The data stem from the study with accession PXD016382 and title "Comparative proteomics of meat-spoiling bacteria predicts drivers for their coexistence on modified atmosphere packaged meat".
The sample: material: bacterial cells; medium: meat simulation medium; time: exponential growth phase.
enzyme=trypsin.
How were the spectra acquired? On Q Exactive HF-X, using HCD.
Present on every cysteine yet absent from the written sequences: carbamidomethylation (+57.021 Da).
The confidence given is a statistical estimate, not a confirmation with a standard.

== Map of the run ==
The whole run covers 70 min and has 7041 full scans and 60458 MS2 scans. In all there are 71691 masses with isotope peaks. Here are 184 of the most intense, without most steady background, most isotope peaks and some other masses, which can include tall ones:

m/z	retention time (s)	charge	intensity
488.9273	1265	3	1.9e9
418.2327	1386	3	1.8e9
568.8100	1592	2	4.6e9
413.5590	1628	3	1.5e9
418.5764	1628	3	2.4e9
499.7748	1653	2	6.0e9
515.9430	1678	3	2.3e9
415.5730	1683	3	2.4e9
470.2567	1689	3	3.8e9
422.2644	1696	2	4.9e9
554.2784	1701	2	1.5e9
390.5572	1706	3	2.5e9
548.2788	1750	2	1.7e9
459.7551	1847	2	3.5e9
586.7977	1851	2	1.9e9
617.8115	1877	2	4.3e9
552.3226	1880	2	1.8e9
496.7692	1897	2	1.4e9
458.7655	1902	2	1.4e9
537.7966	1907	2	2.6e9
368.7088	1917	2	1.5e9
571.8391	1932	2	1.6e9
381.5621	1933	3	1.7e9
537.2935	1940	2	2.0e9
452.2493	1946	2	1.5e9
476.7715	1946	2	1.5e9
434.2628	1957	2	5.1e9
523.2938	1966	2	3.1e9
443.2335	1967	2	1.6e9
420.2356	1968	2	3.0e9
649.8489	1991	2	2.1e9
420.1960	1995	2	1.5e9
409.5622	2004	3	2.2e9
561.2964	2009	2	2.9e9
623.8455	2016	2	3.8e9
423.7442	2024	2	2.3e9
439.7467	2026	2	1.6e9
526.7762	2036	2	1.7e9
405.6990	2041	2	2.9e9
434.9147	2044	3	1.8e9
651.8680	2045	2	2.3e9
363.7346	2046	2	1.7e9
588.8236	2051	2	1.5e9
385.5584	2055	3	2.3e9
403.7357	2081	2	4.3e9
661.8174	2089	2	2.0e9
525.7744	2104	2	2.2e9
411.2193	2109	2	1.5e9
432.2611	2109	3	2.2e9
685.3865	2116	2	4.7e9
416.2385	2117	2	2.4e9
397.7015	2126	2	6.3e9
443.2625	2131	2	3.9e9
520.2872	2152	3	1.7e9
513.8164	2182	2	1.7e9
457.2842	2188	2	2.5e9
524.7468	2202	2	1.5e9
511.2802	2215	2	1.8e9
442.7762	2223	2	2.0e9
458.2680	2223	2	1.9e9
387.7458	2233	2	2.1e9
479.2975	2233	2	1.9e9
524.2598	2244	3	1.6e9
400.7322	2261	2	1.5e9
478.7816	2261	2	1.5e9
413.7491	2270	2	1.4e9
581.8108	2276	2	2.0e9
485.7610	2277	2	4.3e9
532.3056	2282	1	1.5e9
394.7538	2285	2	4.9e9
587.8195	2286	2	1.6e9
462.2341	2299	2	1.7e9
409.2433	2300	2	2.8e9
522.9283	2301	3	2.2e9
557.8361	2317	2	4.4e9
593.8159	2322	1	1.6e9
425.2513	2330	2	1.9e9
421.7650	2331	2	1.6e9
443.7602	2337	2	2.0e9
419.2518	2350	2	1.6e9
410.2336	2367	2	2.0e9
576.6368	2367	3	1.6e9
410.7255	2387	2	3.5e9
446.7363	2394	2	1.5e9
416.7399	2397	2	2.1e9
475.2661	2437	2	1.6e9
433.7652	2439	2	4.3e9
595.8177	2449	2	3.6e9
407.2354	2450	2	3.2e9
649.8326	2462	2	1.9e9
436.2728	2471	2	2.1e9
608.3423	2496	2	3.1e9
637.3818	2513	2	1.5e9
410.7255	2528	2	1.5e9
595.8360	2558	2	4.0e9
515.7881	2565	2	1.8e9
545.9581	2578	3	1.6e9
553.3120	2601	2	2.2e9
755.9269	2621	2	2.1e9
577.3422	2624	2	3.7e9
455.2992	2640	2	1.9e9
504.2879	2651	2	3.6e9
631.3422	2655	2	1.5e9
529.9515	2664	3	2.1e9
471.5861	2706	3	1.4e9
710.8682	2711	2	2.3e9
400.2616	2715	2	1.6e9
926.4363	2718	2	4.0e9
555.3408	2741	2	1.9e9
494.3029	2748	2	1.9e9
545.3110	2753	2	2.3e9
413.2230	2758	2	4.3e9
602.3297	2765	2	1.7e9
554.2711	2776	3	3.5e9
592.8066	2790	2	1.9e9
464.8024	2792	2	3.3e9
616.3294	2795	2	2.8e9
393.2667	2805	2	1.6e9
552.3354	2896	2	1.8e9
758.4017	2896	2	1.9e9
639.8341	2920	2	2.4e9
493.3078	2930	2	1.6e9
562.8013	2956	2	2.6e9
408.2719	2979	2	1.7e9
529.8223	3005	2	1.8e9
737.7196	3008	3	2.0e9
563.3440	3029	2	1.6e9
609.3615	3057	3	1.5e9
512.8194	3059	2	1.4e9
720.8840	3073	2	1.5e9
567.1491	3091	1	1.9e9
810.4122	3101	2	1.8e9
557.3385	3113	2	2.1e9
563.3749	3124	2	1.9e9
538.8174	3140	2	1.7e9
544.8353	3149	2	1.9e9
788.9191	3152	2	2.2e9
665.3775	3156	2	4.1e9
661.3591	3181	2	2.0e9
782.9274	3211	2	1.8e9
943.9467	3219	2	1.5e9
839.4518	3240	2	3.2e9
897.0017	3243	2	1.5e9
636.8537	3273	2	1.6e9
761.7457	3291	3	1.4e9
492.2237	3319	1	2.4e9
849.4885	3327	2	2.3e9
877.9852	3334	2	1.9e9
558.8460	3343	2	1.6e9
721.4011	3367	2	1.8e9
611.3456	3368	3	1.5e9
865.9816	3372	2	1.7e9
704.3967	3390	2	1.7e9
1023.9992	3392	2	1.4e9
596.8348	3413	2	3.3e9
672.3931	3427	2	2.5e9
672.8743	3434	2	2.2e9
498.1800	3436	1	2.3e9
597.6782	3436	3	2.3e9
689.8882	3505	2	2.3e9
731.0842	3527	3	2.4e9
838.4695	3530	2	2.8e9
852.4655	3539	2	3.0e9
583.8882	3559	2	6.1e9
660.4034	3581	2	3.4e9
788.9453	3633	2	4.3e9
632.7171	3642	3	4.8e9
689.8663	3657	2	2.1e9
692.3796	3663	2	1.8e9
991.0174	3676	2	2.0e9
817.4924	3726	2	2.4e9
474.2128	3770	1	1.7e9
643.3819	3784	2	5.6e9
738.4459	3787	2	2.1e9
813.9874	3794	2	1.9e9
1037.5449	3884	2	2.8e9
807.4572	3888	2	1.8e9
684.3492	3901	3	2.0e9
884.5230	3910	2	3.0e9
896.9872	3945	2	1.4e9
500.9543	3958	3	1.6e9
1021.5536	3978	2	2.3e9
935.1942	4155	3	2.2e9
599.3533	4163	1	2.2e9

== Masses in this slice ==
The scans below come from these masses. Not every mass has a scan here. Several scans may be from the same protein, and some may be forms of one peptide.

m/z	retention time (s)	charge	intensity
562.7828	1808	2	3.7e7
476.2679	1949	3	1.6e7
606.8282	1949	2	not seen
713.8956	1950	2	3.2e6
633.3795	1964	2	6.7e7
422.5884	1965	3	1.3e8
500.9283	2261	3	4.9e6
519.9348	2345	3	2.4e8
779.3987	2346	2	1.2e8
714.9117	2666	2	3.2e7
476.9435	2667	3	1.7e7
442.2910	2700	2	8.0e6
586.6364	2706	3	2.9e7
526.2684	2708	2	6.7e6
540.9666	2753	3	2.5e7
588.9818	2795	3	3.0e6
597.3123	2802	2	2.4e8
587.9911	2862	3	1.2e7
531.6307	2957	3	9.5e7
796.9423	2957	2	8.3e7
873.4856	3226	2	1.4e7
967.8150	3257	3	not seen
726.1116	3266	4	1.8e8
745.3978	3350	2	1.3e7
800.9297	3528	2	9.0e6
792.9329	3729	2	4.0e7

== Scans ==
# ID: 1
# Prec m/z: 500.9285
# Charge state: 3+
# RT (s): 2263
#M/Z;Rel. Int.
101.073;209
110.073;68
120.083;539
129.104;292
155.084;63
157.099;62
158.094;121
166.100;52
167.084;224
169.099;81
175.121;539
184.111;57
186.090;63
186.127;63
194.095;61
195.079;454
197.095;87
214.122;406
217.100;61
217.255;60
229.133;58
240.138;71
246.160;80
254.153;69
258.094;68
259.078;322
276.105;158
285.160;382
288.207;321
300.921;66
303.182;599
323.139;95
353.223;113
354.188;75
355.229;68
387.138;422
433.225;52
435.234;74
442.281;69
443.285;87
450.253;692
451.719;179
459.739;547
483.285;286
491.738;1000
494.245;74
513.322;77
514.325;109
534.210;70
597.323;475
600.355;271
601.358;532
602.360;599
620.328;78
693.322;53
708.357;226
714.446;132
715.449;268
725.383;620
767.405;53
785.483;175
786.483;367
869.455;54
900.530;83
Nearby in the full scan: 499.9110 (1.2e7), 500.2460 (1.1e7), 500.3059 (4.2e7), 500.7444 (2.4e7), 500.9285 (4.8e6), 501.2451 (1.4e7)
Possible peptides: unidentified

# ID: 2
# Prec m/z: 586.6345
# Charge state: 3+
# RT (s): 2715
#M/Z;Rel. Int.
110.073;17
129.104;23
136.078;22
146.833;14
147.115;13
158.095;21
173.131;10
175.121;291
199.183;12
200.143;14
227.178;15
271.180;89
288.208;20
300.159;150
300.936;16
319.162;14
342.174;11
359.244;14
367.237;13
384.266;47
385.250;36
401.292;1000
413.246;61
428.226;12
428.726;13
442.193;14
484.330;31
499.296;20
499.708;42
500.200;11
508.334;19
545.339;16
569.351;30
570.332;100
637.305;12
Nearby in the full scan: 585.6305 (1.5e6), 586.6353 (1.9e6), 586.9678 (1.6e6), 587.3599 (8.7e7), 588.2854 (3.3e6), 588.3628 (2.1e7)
Possible peptides:
1) RVEDHMDDLYPVIR: 90%
Labelled peaks:
- y1, 175.121
- y2, 288.208
- y4, 484.330
- b5, 637.305
- b5++, 319.162
- b7++, 442.193
- b8++, 499.708
- y1-NH3, 158.095
- y2-NH3, 271.180
- imm H, 110.073
- imm Y, 136.078

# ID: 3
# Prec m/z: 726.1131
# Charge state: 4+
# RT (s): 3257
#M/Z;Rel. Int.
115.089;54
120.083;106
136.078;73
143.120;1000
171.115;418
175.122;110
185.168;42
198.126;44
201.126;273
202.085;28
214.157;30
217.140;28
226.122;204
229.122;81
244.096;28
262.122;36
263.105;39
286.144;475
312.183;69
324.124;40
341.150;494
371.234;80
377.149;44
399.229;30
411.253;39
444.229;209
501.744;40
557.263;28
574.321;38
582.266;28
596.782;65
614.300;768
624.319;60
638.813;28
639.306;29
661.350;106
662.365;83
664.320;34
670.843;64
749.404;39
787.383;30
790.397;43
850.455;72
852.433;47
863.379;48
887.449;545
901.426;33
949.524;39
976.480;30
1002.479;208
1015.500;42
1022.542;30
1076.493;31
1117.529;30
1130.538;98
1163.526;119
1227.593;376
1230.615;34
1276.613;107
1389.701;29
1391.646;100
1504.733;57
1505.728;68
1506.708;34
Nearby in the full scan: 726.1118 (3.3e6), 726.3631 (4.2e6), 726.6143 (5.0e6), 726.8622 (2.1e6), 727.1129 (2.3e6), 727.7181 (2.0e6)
Possible peptides:
1) GLDISNVSHVYNFDIPQDPESYVHR: 99%
Labelled peaks:
- y1, 175.122
- y2, 312.183
- y3, 411.253
- y4, 574.321
- y5, 661.350
- y6, 790.397
- y7, 887.449
- y7++, 444.229
- y8, 1002.479
- y8++, 501.744
- y9, 1130.538
- y10, 1227.593
- y10++, 614.300
- y11++, 670.843
- b2, 171.115
- b3, 286.144
- b4, 399.229
- b10, 1022.542
- y9-NH3++, 557.263
- a2, 143.120
- a4, 371.234
- internal PQ-CO, 198.126
- internal IS, 201.126
- internal SN, 202.085
- internal PQ, 226.122
- internal LD, 229.122
- internal QD, 244.096
- internal NF, 262.122
- internal FD, 263.105
- internal PQD, 341.150
- internal NFD, 377.149
- imm F, 120.083
- imm Y, 136.078

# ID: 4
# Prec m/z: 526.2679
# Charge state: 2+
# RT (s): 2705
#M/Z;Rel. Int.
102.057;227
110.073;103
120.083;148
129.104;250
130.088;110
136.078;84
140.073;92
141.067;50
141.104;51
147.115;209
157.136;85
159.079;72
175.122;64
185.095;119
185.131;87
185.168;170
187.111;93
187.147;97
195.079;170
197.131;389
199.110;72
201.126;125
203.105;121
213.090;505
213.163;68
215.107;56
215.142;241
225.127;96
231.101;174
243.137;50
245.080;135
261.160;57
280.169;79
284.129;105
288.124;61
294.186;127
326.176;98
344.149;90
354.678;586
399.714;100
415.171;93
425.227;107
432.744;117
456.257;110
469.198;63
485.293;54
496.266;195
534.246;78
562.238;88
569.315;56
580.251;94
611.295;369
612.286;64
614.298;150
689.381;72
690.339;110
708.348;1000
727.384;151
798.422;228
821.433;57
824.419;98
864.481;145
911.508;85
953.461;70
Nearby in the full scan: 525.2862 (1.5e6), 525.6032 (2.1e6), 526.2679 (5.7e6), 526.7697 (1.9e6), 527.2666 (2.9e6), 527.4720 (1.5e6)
Possible peptides:
1) ETLPN[Deamidated]AMFK: 99%
Labelled peaks:
- y1, 147.115
- y2, 294.186
- y3, 425.227
- y4, 496.266
- y5, 611.295
- y6, 708.348
- y6++, 354.678
- y7, 821.433
- b2, 231.101
- y1-H2O, 129.104
- y1-NH3, 130.088
- b2-H2O, 213.090
- b3-H2O, 326.176
- a1, 102.057
- a2, 203.105
- internal TL-CO, 187.147
- internal TL-H2O, 197.131
- internal TL, 215.142
- internal PN[Deamidated]A, 284.129
- internal PN[Deamidated]AM, 415.171
- internal PN[Deamidated]AMF, 562.238
- imm F, 120.083

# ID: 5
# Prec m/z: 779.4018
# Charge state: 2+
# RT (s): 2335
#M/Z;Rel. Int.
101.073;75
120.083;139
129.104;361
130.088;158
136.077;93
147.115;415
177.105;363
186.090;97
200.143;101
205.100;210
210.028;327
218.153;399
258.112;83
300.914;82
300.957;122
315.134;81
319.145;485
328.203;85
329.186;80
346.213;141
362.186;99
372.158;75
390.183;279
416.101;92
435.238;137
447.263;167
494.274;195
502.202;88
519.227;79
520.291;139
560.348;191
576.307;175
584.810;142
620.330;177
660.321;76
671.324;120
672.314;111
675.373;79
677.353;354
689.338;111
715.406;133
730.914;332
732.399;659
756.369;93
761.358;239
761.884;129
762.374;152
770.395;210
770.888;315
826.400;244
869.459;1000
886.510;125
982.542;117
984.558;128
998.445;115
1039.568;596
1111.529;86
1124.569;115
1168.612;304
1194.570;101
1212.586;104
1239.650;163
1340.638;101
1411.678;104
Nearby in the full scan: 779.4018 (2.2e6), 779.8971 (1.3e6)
Possible peptides:
1) GFNAEGIHGDLTQAK: 99%
Labelled peaks:
- y1, 147.115
- y2, 218.153
- y3, 346.213
- y4, 447.263
- y5, 560.348
- y6, 675.373
- y7, 732.399
- y8, 869.459
- y8++, 435.238
- y9, 982.542
- y10, 1039.568
- y10++, 520.291
- y11, 1168.612
- y11++, 584.810
- y12, 1239.650
- y12++, 620.330
- y13++, 677.353
- b2, 205.100
- b3, 319.145
- b4, 390.183
- b5, 519.227
- b7, 689.338
- b8, 826.400
- b10, 998.445
- b11, 1111.529
- b12, 1212.586
- b13, 1340.638
- b14, 1411.678
- y1-H2O, 129.104
- y1-NH3, 130.088
- y2-H2O, 200.143
- y3-H2O, 328.203
- y3-NH3, 329.186
- b5-NH3, 502.202
- b7-H2O, 671.324
- b7-NH3, 672.314
- b12-H2O, 1194.570
- a2, 177.105
- a4, 362.186
- precursor-H2O++, 770.395
- precursor-NH3++, 770.888
- internal NA, 186.090
- internal AEG, 258.112
- internal NAE, 315.134
- internal NAEG, 372.158
- imm Q, 101.073
- imm F, 120.083

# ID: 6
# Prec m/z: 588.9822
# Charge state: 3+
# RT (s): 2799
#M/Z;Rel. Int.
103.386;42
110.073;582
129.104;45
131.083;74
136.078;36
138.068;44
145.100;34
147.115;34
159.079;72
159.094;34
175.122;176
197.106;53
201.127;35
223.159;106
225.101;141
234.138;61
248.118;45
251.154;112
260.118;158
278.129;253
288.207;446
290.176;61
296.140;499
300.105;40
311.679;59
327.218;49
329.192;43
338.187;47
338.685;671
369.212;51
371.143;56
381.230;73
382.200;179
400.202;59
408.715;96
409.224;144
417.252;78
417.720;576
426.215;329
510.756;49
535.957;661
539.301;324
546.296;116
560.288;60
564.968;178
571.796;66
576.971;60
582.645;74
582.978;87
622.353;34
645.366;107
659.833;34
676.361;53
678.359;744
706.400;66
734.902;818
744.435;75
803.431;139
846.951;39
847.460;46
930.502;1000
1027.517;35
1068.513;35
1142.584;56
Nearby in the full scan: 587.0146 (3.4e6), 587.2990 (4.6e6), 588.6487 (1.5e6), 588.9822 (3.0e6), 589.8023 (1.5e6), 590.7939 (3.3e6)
Possible peptides: unknown

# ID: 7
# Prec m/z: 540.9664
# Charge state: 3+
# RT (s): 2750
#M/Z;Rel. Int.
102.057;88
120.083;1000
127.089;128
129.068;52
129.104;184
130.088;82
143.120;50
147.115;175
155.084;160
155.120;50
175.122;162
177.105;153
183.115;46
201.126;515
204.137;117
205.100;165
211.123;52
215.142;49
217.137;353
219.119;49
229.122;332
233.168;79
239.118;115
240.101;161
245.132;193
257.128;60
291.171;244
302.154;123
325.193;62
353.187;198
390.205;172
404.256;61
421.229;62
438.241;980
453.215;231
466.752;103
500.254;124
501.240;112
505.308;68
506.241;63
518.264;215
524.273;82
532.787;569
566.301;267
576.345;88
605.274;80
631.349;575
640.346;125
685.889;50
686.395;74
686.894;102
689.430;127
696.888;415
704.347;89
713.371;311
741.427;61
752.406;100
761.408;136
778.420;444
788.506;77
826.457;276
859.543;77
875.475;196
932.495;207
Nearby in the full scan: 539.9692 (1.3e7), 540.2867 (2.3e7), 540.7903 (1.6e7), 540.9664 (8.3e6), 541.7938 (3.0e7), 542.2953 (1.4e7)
Possible peptides:
1) VELEN[Ammonia-loss]GHAVLATISGK: 70%
Labelled peaks:
- y1, 147.115
- y2, 204.137
- y3, 291.171
- y4, 404.256
- y5, 505.308
- y6, 576.345
- y7, 689.430
- y8, 788.506
- y9, 859.543
- y13++, 640.346
- y14++, 696.888
- y15++, 761.408
- b2, 229.122
- y1-H2O, 129.104
- y1-NH3, 130.088
- y15-H2O++, 752.406
- a2, 201.126
- imm E, 102.057

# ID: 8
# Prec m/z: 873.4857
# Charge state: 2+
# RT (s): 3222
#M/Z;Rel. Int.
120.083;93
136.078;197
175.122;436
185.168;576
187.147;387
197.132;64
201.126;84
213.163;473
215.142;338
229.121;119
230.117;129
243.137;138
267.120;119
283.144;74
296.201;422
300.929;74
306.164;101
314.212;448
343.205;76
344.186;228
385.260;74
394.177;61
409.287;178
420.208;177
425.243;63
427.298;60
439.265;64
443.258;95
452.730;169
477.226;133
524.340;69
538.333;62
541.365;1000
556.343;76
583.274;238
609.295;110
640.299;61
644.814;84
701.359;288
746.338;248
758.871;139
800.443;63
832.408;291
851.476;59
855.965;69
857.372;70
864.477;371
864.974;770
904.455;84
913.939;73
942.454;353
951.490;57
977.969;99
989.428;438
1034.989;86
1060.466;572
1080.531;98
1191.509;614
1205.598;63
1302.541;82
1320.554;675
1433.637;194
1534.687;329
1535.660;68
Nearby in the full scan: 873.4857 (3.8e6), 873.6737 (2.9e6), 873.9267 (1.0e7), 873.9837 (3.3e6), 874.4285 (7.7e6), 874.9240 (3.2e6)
Possible peptides:
1) QTLLFSATMPDPIRR: 60%
Labelled peaks:
- y1, 175.122
- y4, 541.365
- b2, 230.117
- b11, 1205.598
- y4-NH3, 524.340
- y14-H2O++, 800.443
- precursor-H2O++, 864.477
- precursor-NH3++, 864.974
- imm F, 120.083

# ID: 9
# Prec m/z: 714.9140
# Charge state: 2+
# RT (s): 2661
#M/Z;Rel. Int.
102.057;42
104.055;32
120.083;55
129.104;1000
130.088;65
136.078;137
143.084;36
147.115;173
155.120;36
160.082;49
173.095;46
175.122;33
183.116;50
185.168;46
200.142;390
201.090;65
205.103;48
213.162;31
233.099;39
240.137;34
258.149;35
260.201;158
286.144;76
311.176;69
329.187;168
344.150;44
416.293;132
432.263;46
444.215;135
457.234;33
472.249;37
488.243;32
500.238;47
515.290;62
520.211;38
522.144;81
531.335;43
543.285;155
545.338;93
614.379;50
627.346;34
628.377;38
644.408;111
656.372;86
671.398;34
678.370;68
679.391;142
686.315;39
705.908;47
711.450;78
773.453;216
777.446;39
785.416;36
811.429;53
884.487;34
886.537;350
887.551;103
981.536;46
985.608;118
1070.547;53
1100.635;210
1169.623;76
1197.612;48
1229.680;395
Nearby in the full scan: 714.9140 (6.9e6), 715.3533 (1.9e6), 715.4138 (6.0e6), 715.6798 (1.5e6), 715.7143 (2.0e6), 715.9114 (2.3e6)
Possible peptides:
1) AKEDVIEVEGVIK: 99%
Labelled peaks:
- y1, 147.115
- y2, 260.201
- y4, 416.293
- y5, 545.338
- y6, 644.408
- y7, 773.453
- y8, 886.537
- y9, 985.608
- y10, 1100.635
- y11, 1229.680
- y12++, 679.391
- b2, 200.142
- b3, 329.187
- b4, 444.215
- b5, 543.285
- b6, 656.372
- b7, 785.416
- b8, 884.487
- b10, 1070.547
- b11, 1169.623
- y1-H2O, 129.104
- y1-NH3, 130.088
- b2-NH3, 183.116
- b3-H2O, 311.176
- a5, 515.290
- a6, 628.377
- precursor-H2O++, 705.908
- internal VI-CO, 185.168
- internal VI, 213.162
- internal KE-H2O, 240.137
- internal KE, 258.149
- internal VEG, 286.144
- internal EDV, 344.150
- internal EDVI, 457.234
- internal KEDV, 472.249
- imm E, 102.057

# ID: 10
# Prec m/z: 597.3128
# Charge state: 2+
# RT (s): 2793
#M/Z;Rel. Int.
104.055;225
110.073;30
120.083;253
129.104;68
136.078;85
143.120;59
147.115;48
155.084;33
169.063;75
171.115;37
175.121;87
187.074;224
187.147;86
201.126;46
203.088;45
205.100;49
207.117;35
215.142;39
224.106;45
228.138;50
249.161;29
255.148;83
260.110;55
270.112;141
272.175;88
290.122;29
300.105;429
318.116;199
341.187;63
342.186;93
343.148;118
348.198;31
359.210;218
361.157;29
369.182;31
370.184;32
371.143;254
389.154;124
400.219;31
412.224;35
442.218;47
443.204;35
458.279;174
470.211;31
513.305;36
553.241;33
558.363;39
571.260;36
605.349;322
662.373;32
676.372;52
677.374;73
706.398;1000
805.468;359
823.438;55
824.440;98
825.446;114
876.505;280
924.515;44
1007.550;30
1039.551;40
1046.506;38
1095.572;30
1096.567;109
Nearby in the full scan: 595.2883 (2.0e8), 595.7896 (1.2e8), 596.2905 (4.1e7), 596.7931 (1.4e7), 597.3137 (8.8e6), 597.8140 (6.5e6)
Possible peptides:
1) EGMAVTFVSPR: 99%
Labelled peaks:
- y1, 175.121
- y2, 272.175
- y3, 359.210
- y4, 458.279
- y5, 605.349
- y6, 706.398
- y7, 805.468
- y8, 876.505
- y9, 1007.550
- b2, 187.074
- b3, 318.116
- b4, 389.154
- y2-NH3, 255.148
- y3-NH3, 342.186
- b2-H2O, 169.063
- b3-H2O, 300.105
- b4-H2O, 371.143
- b5-H2O, 470.211
- b6-H2O, 571.260
- a3, 290.122
- a4, 361.157
- internal AV-CO, 143.120
- internal AV, 171.115
- internal VT, 201.126
- internal MA, 203.088
- internal GMA, 260.110
- internal VTF, 348.198
- imm M, 104.055
- imm F, 120.083

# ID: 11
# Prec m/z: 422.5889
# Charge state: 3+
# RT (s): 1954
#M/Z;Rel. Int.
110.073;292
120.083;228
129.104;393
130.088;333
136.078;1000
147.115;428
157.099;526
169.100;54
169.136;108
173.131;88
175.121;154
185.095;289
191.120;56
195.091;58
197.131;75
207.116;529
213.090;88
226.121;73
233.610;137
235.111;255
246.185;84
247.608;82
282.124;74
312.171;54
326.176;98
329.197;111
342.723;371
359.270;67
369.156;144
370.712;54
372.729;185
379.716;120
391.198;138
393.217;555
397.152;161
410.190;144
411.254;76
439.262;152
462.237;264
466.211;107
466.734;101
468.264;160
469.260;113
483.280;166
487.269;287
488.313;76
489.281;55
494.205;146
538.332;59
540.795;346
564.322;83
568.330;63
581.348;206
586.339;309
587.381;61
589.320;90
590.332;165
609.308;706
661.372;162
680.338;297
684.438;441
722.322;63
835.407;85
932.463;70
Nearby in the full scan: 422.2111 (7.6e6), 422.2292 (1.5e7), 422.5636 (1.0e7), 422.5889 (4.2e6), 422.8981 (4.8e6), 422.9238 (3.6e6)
Possible peptides:
1) KNPQIVVGTPGR: 90%
Labelled peaks:
- y1, 175.121
- y3, 329.197
- y5, 487.269
- y6, 586.339
- b4, 468.264
- b5, 581.348
- y3-NH3, 312.171
- y4-NH3++, 207.116
- y5-H2O, 469.260
- y6-H2O, 568.330
- b2-NH3, 226.121
- b5-NH3, 564.322
Further peaks fit a co-eluting peptide: SPDSGHPVELVK (3+, m/z 422.23): y1 147.115, b2 185.095, y2 246.185, y3 359.270, y4 488.313, y5 587.381, y6 684.438

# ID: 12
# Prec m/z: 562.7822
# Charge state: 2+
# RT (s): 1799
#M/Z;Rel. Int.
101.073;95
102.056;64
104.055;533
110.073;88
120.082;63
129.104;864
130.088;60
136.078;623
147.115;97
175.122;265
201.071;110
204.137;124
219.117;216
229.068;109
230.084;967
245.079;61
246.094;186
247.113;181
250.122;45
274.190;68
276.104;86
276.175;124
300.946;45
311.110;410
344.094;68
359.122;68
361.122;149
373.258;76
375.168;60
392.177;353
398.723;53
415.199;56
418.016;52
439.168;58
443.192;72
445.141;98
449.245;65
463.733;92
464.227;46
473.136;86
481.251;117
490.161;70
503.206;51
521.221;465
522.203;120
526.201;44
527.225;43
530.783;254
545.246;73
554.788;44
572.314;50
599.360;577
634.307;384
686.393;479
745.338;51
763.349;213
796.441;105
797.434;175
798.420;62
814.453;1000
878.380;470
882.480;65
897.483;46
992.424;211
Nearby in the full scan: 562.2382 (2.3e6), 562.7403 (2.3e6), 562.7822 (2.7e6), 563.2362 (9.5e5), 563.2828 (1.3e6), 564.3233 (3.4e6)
Possible peptides:
1) YM[Oxidation]QSPEVVR: 99%
Labelled peaks:
- y1, 175.122
- y2, 274.190
- y3, 373.258
- y5, 599.360
- y6, 686.393
- y7, 814.453
- y8++, 481.251
- b2, 311.110
- b3, 439.168
- b4, 526.201
- y7-H2O, 796.441
- y7-NH3, 797.434
- y7-H2O++, 398.723
- b2-CH4SO, 247.113
- precursor-CH4SO++, 530.783
- imm Q, 101.073
- imm E, 102.056
- imm M, 104.055
- imm Y, 136.078
Further peaks fit a co-eluting peptide: MNDEIEGCR (2+, m/z 562.24): b2 246.094, b3 361.122, y3 392.177, y4 521.221, y5 634.307, y6 763.349, y7 878.380, y8 992.424

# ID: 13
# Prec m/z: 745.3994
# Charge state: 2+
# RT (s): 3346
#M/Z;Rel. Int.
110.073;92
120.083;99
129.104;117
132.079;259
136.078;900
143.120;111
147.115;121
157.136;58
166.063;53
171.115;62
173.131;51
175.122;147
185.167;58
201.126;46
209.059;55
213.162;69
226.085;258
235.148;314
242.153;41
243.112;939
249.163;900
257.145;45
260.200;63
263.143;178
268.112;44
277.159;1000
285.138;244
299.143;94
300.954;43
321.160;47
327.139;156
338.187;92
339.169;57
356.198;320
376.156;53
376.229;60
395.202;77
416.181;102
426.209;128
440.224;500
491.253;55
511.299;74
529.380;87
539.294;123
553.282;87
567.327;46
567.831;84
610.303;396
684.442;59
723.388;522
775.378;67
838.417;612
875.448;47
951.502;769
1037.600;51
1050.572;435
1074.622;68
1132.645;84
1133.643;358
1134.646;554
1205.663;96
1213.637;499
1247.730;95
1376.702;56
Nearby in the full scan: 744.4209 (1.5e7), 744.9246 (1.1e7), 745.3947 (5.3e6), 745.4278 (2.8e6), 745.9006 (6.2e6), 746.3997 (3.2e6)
Possible peptides:
1) IYYVLDLGNTYR: 99%
Labelled peaks:
- y1, 175.122
- y2, 338.187
- y4, 553.282
- y5, 610.303
- y6, 723.388
- y7, 838.417
- y8, 951.502
- y9, 1050.572
- y10, 1213.637
- y11, 1376.702
- b2, 277.159
- b3, 440.224
- b4, 539.294
- y2-NH3, 321.160
- a2, 249.163
- a4, 511.299
- internal LG-CO, 143.120
- internal LG, 171.115
- internal VL-CO, 185.167
- internal VL, 213.162
- internal YV-CO, 235.148
- internal YV, 263.143
- internal YY-CO, 299.143
- internal YY, 327.139
- internal YVL, 376.229
- internal YYV, 426.209
- imm Y, 136.078

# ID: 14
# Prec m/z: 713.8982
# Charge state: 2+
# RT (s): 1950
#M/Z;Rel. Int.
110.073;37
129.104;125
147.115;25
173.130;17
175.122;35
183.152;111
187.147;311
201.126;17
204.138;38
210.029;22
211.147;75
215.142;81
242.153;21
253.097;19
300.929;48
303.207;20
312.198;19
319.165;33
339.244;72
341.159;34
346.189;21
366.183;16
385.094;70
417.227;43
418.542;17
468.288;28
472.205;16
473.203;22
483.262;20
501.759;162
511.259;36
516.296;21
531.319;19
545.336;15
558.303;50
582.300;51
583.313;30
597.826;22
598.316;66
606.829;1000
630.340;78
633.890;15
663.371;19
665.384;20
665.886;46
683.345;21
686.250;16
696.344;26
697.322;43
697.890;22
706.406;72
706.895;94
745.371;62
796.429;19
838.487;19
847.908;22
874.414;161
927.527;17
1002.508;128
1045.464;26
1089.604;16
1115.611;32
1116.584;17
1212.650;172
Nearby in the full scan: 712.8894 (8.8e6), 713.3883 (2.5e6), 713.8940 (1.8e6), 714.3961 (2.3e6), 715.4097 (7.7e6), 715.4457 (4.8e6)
Possible peptides:
1) TIPLKEDNVAGNR: 99%
Labelled peaks:
- y1, 175.122
- y3, 346.189
- y4, 417.227
- y5, 516.296
- y6, 630.340
- y7, 745.371
- y8, 874.414
- y9, 1002.508
- y9++, 501.759
- y10++, 558.303
- y11, 1212.650
- y11++, 606.829
- y12++, 663.371
- b2, 215.142
- b3, 312.198
- y11-H2O++, 597.826
- y11-NH3++, 598.316
- a2, 187.147
- internal IP-CO, 183.152
- internal IP, 211.147
- internal PLK, 339.244
- internal PLKE, 468.288
- internal PLKED, 583.313

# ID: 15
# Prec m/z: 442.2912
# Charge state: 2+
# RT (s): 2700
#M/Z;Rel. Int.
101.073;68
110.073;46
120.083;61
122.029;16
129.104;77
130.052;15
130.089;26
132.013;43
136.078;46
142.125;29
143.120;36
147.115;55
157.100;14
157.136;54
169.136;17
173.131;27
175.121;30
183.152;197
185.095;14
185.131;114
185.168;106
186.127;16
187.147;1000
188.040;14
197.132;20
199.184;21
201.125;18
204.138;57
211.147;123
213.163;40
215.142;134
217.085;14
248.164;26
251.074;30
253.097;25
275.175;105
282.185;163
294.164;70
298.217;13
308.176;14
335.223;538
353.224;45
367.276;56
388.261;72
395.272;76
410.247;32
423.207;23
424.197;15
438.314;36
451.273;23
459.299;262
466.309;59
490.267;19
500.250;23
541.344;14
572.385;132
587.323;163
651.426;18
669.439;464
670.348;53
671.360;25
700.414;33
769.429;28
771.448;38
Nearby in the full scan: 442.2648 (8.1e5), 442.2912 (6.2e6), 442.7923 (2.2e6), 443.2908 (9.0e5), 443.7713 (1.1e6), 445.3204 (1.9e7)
Possible peptides:
1) TIPLAIAGK: 99%
Labelled peaks:
- y1, 147.115
- y2, 204.138
- y3, 275.175
- y4, 388.261
- y5, 459.299
- y6, 572.385
- y7, 669.439
- y7++, 335.223
- b2, 215.142
- y1-H2O, 129.104
- y1-NH3, 130.089
- y2-H2O, 186.127
- b2-H2O, 197.132
- a2, 187.147
- internal IP-CO, 183.152
- internal IP, 211.147
- internal PLA, 282.185
- internal PLAIA, 466.309
Further peaks fit a co-eluting peptide: IALPLSDR (2+, m/z 442.77): y1 175.121, b2 185.131, b3 298.217, b4 395.272, y4 490.267, y5 587.323, y6 700.414, y7 771.448

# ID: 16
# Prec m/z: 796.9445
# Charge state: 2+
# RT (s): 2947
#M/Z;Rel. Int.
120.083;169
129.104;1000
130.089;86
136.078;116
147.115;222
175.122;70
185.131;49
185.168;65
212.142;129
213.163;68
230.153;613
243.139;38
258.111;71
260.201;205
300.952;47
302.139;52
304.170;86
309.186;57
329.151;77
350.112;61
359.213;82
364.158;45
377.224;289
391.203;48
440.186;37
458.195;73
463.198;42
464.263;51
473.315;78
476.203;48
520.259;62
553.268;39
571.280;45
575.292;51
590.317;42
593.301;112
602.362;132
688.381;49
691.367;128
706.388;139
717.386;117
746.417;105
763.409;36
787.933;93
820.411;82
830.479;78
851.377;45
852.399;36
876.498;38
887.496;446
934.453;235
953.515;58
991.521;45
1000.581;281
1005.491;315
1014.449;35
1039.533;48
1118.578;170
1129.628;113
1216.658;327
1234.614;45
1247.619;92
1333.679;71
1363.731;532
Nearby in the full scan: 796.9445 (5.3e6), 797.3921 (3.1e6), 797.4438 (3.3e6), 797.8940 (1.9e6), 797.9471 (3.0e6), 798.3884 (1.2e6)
Possible peptides:
1) TKFSELGLDENVLK: 99%
Labelled peaks:
- y1, 147.115
- y2, 260.201
- y4, 473.315
- y5, 602.362
- y6, 717.386
- y7, 830.479
- y8, 887.496
- y9, 1000.581
- y10, 1129.628
- y11, 1216.658
- y12, 1363.731
- y13++, 746.417
- b2, 230.153
- b3, 377.224
- b5, 593.301
- b6, 706.388
- b7, 763.409
- b8, 876.498
- b9, 991.521
- b11, 1234.614
- b12, 1333.679
- y1-H2O, 129.104
- y1-NH3, 130.089
- b2-H2O, 212.142
- b3-H2O, 359.213
- b5-H2O, 575.292
- b6-H2O, 688.381
- precursor-H2O++, 787.933
- internal VL-CO, 185.168
- internal VL, 213.163
- internal EL, 243.139
- internal FSE, 364.158
- internal DENV, 458.195
- imm F, 120.083
Further peaks fit a co-eluting peptide: SSTAELANETCAAIR (2+, m/z 797.39): y1 175.122, b5 476.203, y5 590.317, y6 691.367, y7 820.411, y8 934.453, y9 1005.491, y10 1118.578, y11 1247.619

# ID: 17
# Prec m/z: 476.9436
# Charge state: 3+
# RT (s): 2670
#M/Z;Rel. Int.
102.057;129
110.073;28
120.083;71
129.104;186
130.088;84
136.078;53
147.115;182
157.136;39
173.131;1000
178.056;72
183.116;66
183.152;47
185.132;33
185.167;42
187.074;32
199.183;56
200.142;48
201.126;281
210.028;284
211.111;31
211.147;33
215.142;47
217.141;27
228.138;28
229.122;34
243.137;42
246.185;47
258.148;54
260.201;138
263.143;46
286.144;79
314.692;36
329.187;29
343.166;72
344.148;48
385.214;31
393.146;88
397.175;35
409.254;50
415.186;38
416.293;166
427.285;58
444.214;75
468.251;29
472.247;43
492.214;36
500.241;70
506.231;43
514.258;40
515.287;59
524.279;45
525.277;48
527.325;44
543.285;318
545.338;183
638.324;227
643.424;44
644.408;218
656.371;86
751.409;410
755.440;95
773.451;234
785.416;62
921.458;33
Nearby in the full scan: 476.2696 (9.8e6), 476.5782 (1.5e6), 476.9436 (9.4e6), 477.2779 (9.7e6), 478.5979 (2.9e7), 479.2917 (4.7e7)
The same neutral mass as scan 9, in a different charge state and at about the same time. Shared peaks include that scan's b6, b7, y1, y2, y4, y5, y6 and y7.
Possible peptides:
1) AKEDVIEVEGVIK: 99%
Labelled peaks:
- y1, 147.115
- y2, 260.201
- y4, 416.293
- y5, 545.338
- y6, 644.408
- y7, 773.451
- b2, 200.142
- b3, 329.187
- b4, 444.214
- b5, 543.285
- b6, 656.371
- b7, 785.416
- y1-H2O, 129.104
- y1-NH3, 130.088
- y5-H2O, 527.325
- y7-H2O, 755.440
- b2-NH3, 183.116
- b5-H2O, 525.277
- b5-H2O++, 263.143
- a5, 515.287
- internal VEG, 286.144
- internal EDV, 344.148
- internal VEGV, 385.214
- internal EVEG, 415.186
- internal KEDV, 472.247
- imm E, 102.057

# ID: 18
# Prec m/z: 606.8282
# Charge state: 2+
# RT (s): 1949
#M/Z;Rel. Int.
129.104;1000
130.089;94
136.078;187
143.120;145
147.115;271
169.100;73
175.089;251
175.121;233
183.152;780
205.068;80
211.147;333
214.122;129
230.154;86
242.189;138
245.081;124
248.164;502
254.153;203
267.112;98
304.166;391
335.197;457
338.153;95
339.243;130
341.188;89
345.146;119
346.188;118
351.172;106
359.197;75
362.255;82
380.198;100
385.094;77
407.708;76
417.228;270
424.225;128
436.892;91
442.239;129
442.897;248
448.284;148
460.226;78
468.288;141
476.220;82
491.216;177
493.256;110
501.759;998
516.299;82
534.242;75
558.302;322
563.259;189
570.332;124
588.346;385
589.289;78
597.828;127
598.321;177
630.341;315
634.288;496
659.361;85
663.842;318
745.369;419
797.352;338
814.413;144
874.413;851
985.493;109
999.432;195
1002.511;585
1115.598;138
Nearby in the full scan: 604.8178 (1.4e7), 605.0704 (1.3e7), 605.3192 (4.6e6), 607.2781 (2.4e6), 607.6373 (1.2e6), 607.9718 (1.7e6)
Compared with scan 14, this peptide measures about 214.14 Da lighter. Shared peaks include scan 14's y4, y5, y6, y7, y8, y9, y9++ and y10++.
Possible peptides:
1) PLKEDNVAGNR: 99%
Labelled peaks:
- y1, 175.121
- y3, 346.188
- y4, 417.228
- y5, 516.299
- y6, 630.341
- y7, 745.369
- y8, 874.413
- y9, 1002.511
- y9++, 501.759
- y10, 1115.598
- y10++, 558.302
- b2, 211.147
- b3, 339.243
- b4, 468.288
- y9-NH3, 985.493
- a2, 183.152
- precursor-H2O++, 597.828
- precursor-NH3++, 598.321

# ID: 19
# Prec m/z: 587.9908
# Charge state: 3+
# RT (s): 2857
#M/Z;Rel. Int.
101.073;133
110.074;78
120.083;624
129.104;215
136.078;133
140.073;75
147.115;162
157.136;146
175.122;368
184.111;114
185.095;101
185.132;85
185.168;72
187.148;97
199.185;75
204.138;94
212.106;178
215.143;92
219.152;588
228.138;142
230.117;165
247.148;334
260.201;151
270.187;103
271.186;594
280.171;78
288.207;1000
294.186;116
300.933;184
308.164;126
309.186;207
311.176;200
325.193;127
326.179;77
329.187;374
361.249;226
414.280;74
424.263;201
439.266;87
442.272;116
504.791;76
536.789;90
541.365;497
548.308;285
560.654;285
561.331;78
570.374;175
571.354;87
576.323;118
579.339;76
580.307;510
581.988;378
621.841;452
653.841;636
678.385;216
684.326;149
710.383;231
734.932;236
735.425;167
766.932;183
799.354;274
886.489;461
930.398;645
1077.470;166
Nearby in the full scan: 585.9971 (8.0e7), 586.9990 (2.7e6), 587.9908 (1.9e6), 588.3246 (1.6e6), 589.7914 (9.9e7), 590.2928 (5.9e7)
Possible peptides:
1) QTLLFSATM[Oxidation]PDPIRR: 99%
Labelled peaks:
- y1, 175.122
- y4, 541.365
- y4++, 271.186
- y9++, 536.789
- y10++, 580.307
- y11++, 653.841
- y12++, 710.383
- y13++, 766.932
- b2, 230.117
- y9-CH4SO++, 504.791
- y10-CH4SO++, 548.308
- y11-CH4SO++, 621.841
- y12-CH4SO++, 678.385
- y13-CH4SO++, 734.932
- b2-H2O, 212.106
- b3-H2O, 325.193
- b3-NH3, 326.179
- b4-NH3, 439.266
- a1, 101.073
- precursor-H2O+++, 581.988
- imm F, 120.083

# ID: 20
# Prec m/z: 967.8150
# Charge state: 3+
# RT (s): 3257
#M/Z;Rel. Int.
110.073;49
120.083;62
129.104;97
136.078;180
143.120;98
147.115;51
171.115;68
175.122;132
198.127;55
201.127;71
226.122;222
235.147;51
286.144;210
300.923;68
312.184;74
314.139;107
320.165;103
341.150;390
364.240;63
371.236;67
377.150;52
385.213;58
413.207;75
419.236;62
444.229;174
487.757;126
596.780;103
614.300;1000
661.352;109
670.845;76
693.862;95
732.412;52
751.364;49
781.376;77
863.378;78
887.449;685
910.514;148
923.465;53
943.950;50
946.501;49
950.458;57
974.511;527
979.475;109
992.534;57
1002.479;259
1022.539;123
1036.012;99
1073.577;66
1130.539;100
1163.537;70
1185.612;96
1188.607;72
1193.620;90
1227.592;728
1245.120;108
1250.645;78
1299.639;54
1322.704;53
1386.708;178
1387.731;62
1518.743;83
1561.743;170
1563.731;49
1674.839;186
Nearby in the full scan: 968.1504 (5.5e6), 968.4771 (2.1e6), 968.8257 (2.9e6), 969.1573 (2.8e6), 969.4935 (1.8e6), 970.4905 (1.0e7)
The same neutral mass as scan 3, at another charge and at about the same time. The peaks in common include scan 3's y5, y7, y7++, y8, y9, y10, y10++ and y11++.
Possible peptides:
1) GLDISNVSHVYNFDIPQDPESYVHR: 99%
Labelled peaks:
- y1, 175.122
- y2, 312.184
- y5, 661.352
- y7, 887.449
- y7++, 444.229
- y8, 1002.479
- y9, 1130.539
- y10, 1227.592
- y10++, 614.300
- y11++, 670.845
- b2, 171.115
- b3, 286.144
- b9, 923.465
- b10, 1022.539
- b11, 1185.612
- b12, 1299.639
- b14, 1561.743
- b14++, 781.376
- b15, 1674.839
- a2, 143.120
- internal PQ-CO, 198.127
- internal IS, 201.127
- internal PQ, 226.122
- internal PES, 314.139
- internal PQD, 341.150
- internal NFD, 377.150
- imm H, 110.073
- imm F, 120.083
- imm Y, 136.078

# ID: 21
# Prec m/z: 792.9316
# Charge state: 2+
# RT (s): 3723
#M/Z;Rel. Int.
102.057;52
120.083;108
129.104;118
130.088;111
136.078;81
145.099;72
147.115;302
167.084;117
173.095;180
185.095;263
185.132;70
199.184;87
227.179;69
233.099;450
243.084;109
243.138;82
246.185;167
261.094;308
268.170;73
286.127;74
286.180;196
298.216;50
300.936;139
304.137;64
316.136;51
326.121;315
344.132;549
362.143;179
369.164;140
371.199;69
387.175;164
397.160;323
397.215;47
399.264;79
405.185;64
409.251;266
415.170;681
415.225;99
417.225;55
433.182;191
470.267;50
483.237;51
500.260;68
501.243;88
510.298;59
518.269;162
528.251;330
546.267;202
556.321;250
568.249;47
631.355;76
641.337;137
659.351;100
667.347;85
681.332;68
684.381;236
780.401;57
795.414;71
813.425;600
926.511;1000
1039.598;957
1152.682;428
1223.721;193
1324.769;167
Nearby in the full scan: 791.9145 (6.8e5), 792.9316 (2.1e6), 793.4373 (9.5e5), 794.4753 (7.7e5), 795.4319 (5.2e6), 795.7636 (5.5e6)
Possible peptides:
1) EMTALLIEQFYVK: 99%
Labelled peaks:
- y1, 147.115
- y2, 246.185
- y3, 409.251
- y4, 556.321
- y5, 684.381
- y6, 813.425
- y7, 926.511
- y8, 1039.598
- y9, 1152.682
- y10, 1223.721
- y11, 1324.769
- b2, 261.094
- b3, 362.143
- b4, 433.182
- b5, 546.267
- b6, 659.351
- y1-H2O, 129.104
- y1-NH3, 130.088
- y6-H2O, 795.414
- b2-H2O, 243.084
- b3-H2O, 344.132
- b4-H2O, 415.170
- b5-H2O, 528.251
- b6-H2O, 641.337
- a1, 102.057
- a2, 233.099
- a4, 405.185
- a5, 518.269
- a6, 631.355
- internal TA-CO, 145.099
- internal TA, 173.095
- internal AL, 185.132
- internal LL-CO, 199.184
- internal LL, 227.179
- internal IE, 243.138
- internal TAL-H2O, 268.170
- internal MTA-H2O, 286.127
- internal TAL, 286.180
- internal ALL, 298.216
- internal MTA, 304.137
- internal IEQ, 371.199
- internal TALL, 399.264
- internal MTAL, 417.225
- internal EQFY, 568.249
- imm F, 120.083
- imm Y, 136.078

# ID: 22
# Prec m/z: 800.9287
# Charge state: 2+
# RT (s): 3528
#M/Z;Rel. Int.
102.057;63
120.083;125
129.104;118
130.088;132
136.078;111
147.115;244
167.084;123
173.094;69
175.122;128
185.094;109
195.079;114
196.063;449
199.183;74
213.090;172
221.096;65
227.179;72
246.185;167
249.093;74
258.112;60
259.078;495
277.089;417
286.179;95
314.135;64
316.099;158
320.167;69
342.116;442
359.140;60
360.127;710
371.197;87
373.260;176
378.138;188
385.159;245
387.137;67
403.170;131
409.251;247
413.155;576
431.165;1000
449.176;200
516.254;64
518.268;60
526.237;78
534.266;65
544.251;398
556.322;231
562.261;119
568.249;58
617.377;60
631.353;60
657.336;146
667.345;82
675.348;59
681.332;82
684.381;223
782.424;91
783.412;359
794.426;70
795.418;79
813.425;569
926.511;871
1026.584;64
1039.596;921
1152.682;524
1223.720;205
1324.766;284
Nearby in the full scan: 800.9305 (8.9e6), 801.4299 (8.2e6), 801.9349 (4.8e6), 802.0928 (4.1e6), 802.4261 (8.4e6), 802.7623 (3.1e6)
Relative to scan 21, this peptide measures about 15.99 Da heavier. Recurring here: scan 21's y4, y5, y6, y7, y8, y9, y10 and y11. Shifted by that mass: that scan's b2 to 277.089, b3 to 378.138, b4 to 449.176, b5 to 562.261, b6 to 675.348.
Possible peptides:
1) EM[Oxidation]TALLIEQFYVK: 99%
Labelled peaks:
- y1, 147.115
- y2, 246.185
- y3, 409.251
- y4, 556.322
- y5, 684.381
- y6, 813.425
- y7, 926.511
- y8, 1039.596
- y9, 1152.682
- y10, 1223.720
- y11, 1324.766
- b2, 277.089
- b3, 378.138
- b4, 449.176
- b5, 562.261
- b6, 675.348
- y1-H2O, 129.104
- y1-NH3, 130.088
- y6-H2O, 795.418
- b2-CH4SO, 213.090
- b2-H2O, 259.078
- b3-H2O, 360.127
- b4-H2O, 431.165
- b5-H2O, 544.251
- b6-H2O, 657.336
- a1, 102.057
- a2, 249.093
- a5, 534.266
- internal TA, 173.094
- internal LL-CO, 199.183
- internal LL, 227.179
- internal EQ, 258.112
- internal TAL, 286.179
- internal IEQ, 371.197
- internal IEQF, 518.268
- internal EQFY, 568.249
- imm F, 120.083
- imm Y, 136.078

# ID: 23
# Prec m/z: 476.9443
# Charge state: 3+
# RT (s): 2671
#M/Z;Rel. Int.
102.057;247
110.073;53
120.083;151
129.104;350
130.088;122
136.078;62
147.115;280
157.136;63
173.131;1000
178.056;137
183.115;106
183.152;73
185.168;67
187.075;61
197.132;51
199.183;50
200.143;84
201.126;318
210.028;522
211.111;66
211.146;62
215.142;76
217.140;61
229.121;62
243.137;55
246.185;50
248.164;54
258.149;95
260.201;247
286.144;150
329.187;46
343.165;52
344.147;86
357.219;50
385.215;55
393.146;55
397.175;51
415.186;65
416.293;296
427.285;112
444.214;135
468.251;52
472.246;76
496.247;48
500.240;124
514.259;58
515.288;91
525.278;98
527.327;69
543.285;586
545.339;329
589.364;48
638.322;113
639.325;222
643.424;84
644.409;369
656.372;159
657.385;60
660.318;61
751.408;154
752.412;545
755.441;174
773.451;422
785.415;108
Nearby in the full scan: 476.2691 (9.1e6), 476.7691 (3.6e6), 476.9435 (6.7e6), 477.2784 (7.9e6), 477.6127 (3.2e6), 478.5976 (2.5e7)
Same precursor as scan 17 and at about the same time. The peaks in common include that scan's b6, b7, y1, y2, y4, y5, y6 and y7.
Possible peptides:
1) AKEDVIEVEGVIK: 99%
Labelled peaks:
- y1, 147.115
- y2, 260.201
- y4, 416.293
- y5, 545.339
- y6, 644.409
- y7, 773.451
- b2, 200.143
- b3, 329.187
- b4, 444.214
- b5, 543.285
- b6, 656.372
- b7, 785.415
- y1-H2O, 129.104
- y1-NH3, 130.088
- y5-H2O, 527.327
- y7-H2O, 755.441
- b2-NH3, 183.115
- b5-H2O, 525.278
- a5, 515.288
- internal VEG, 286.144
- internal VEGV, 385.215
- internal EVEG, 415.186
- internal KEDV, 472.246
- imm E, 102.057

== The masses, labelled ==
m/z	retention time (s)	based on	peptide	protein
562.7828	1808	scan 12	YM[Oxidation]QSPEVVR	cshA
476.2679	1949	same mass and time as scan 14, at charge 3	TIPLKEDNVAGNR	DUF1444 domain-containing protein (A0A1D2LFM5)
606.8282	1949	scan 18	PLKEDNVAGNR	DUF1444 domain-containing protein (A0A1D2LFM5)
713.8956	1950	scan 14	TIPLKEDNVAGNR	DUF1444 domain-containing protein (A0A1D2LFM5)
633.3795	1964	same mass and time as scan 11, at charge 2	KNPQIVVGTPGR	cshA
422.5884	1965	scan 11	KNPQIVVGTPGR	cshA
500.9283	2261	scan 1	not assigned	-
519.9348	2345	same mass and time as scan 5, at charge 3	GFNAEGIHGDLTQAK	cshA
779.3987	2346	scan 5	GFNAEGIHGDLTQAK	cshA
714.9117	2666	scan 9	AKEDVIEVEGVIK	infA
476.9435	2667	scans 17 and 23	AKEDVIEVEGVIK	infA
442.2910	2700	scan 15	TIPLAIAGK	cshA
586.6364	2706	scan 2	RVEDHMDDLYPVIR	DUF1444 domain-containing protein (A0A1D2LFM5)
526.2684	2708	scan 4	ETLPN[Deamidated]AMFK	infA
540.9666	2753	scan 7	VELEN[Ammonia-loss]GHAVLATISGK (uncertain)	infA, if the peptide is right
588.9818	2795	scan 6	not assigned	-
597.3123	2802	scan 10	EGMAVTFVSPR	cshA
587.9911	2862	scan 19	QTLLFSATM[Oxidation]PDPIRR	cshA
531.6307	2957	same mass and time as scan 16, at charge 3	TKFSELGLDENVLK	cshA
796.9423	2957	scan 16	TKFSELGLDENVLK	cshA
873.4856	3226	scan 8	QTLLFSATMPDPIRR (uncertain)	cshA, if the peptide is right
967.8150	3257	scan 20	GLDISNVSHVYNFDIPQDPESYVHR	cshA
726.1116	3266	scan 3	GLDISNVSHVYNFDIPQDPESYVHR	cshA
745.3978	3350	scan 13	IYYVLDLGNTYR	DUF1444 domain-containing protein (A0A1D2LFM5)
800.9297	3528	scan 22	EM[Oxidation]TALLIEQFYVK	cshA
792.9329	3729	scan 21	EMTALLIEQFYVK	cshA

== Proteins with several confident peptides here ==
- Scans 2, 13, 14 and 18: 4 peptides of DUF1444 domain-containing protein (CNY62_10180, A0A1D2LFM5). These scans cover residues 81-94, 119-130 and 157-169 of its 266 residues.
- Scans 3, 5, 10, 11, 12, 15, 16, 19, 20, 21 and 22: 9 peptides of DEAD-box ATP-dependent RNA helicase CshA (cshA, A0A2X0QDV6). These scans cover residues 2-15, 32-40, 119-130, 177-191, 196-204, 209-221, 264-278, 303-327 and 337-347 of its 516 residues. Scan 8 may belong here too.
- Scans 4, 9, 17 and 23: 2 peptides of Translation initiation factor IF-1 (infA, A0A1D2KUH5). These scans cover residues 2-23 of its 72 residues. Scan 7 may belong here too.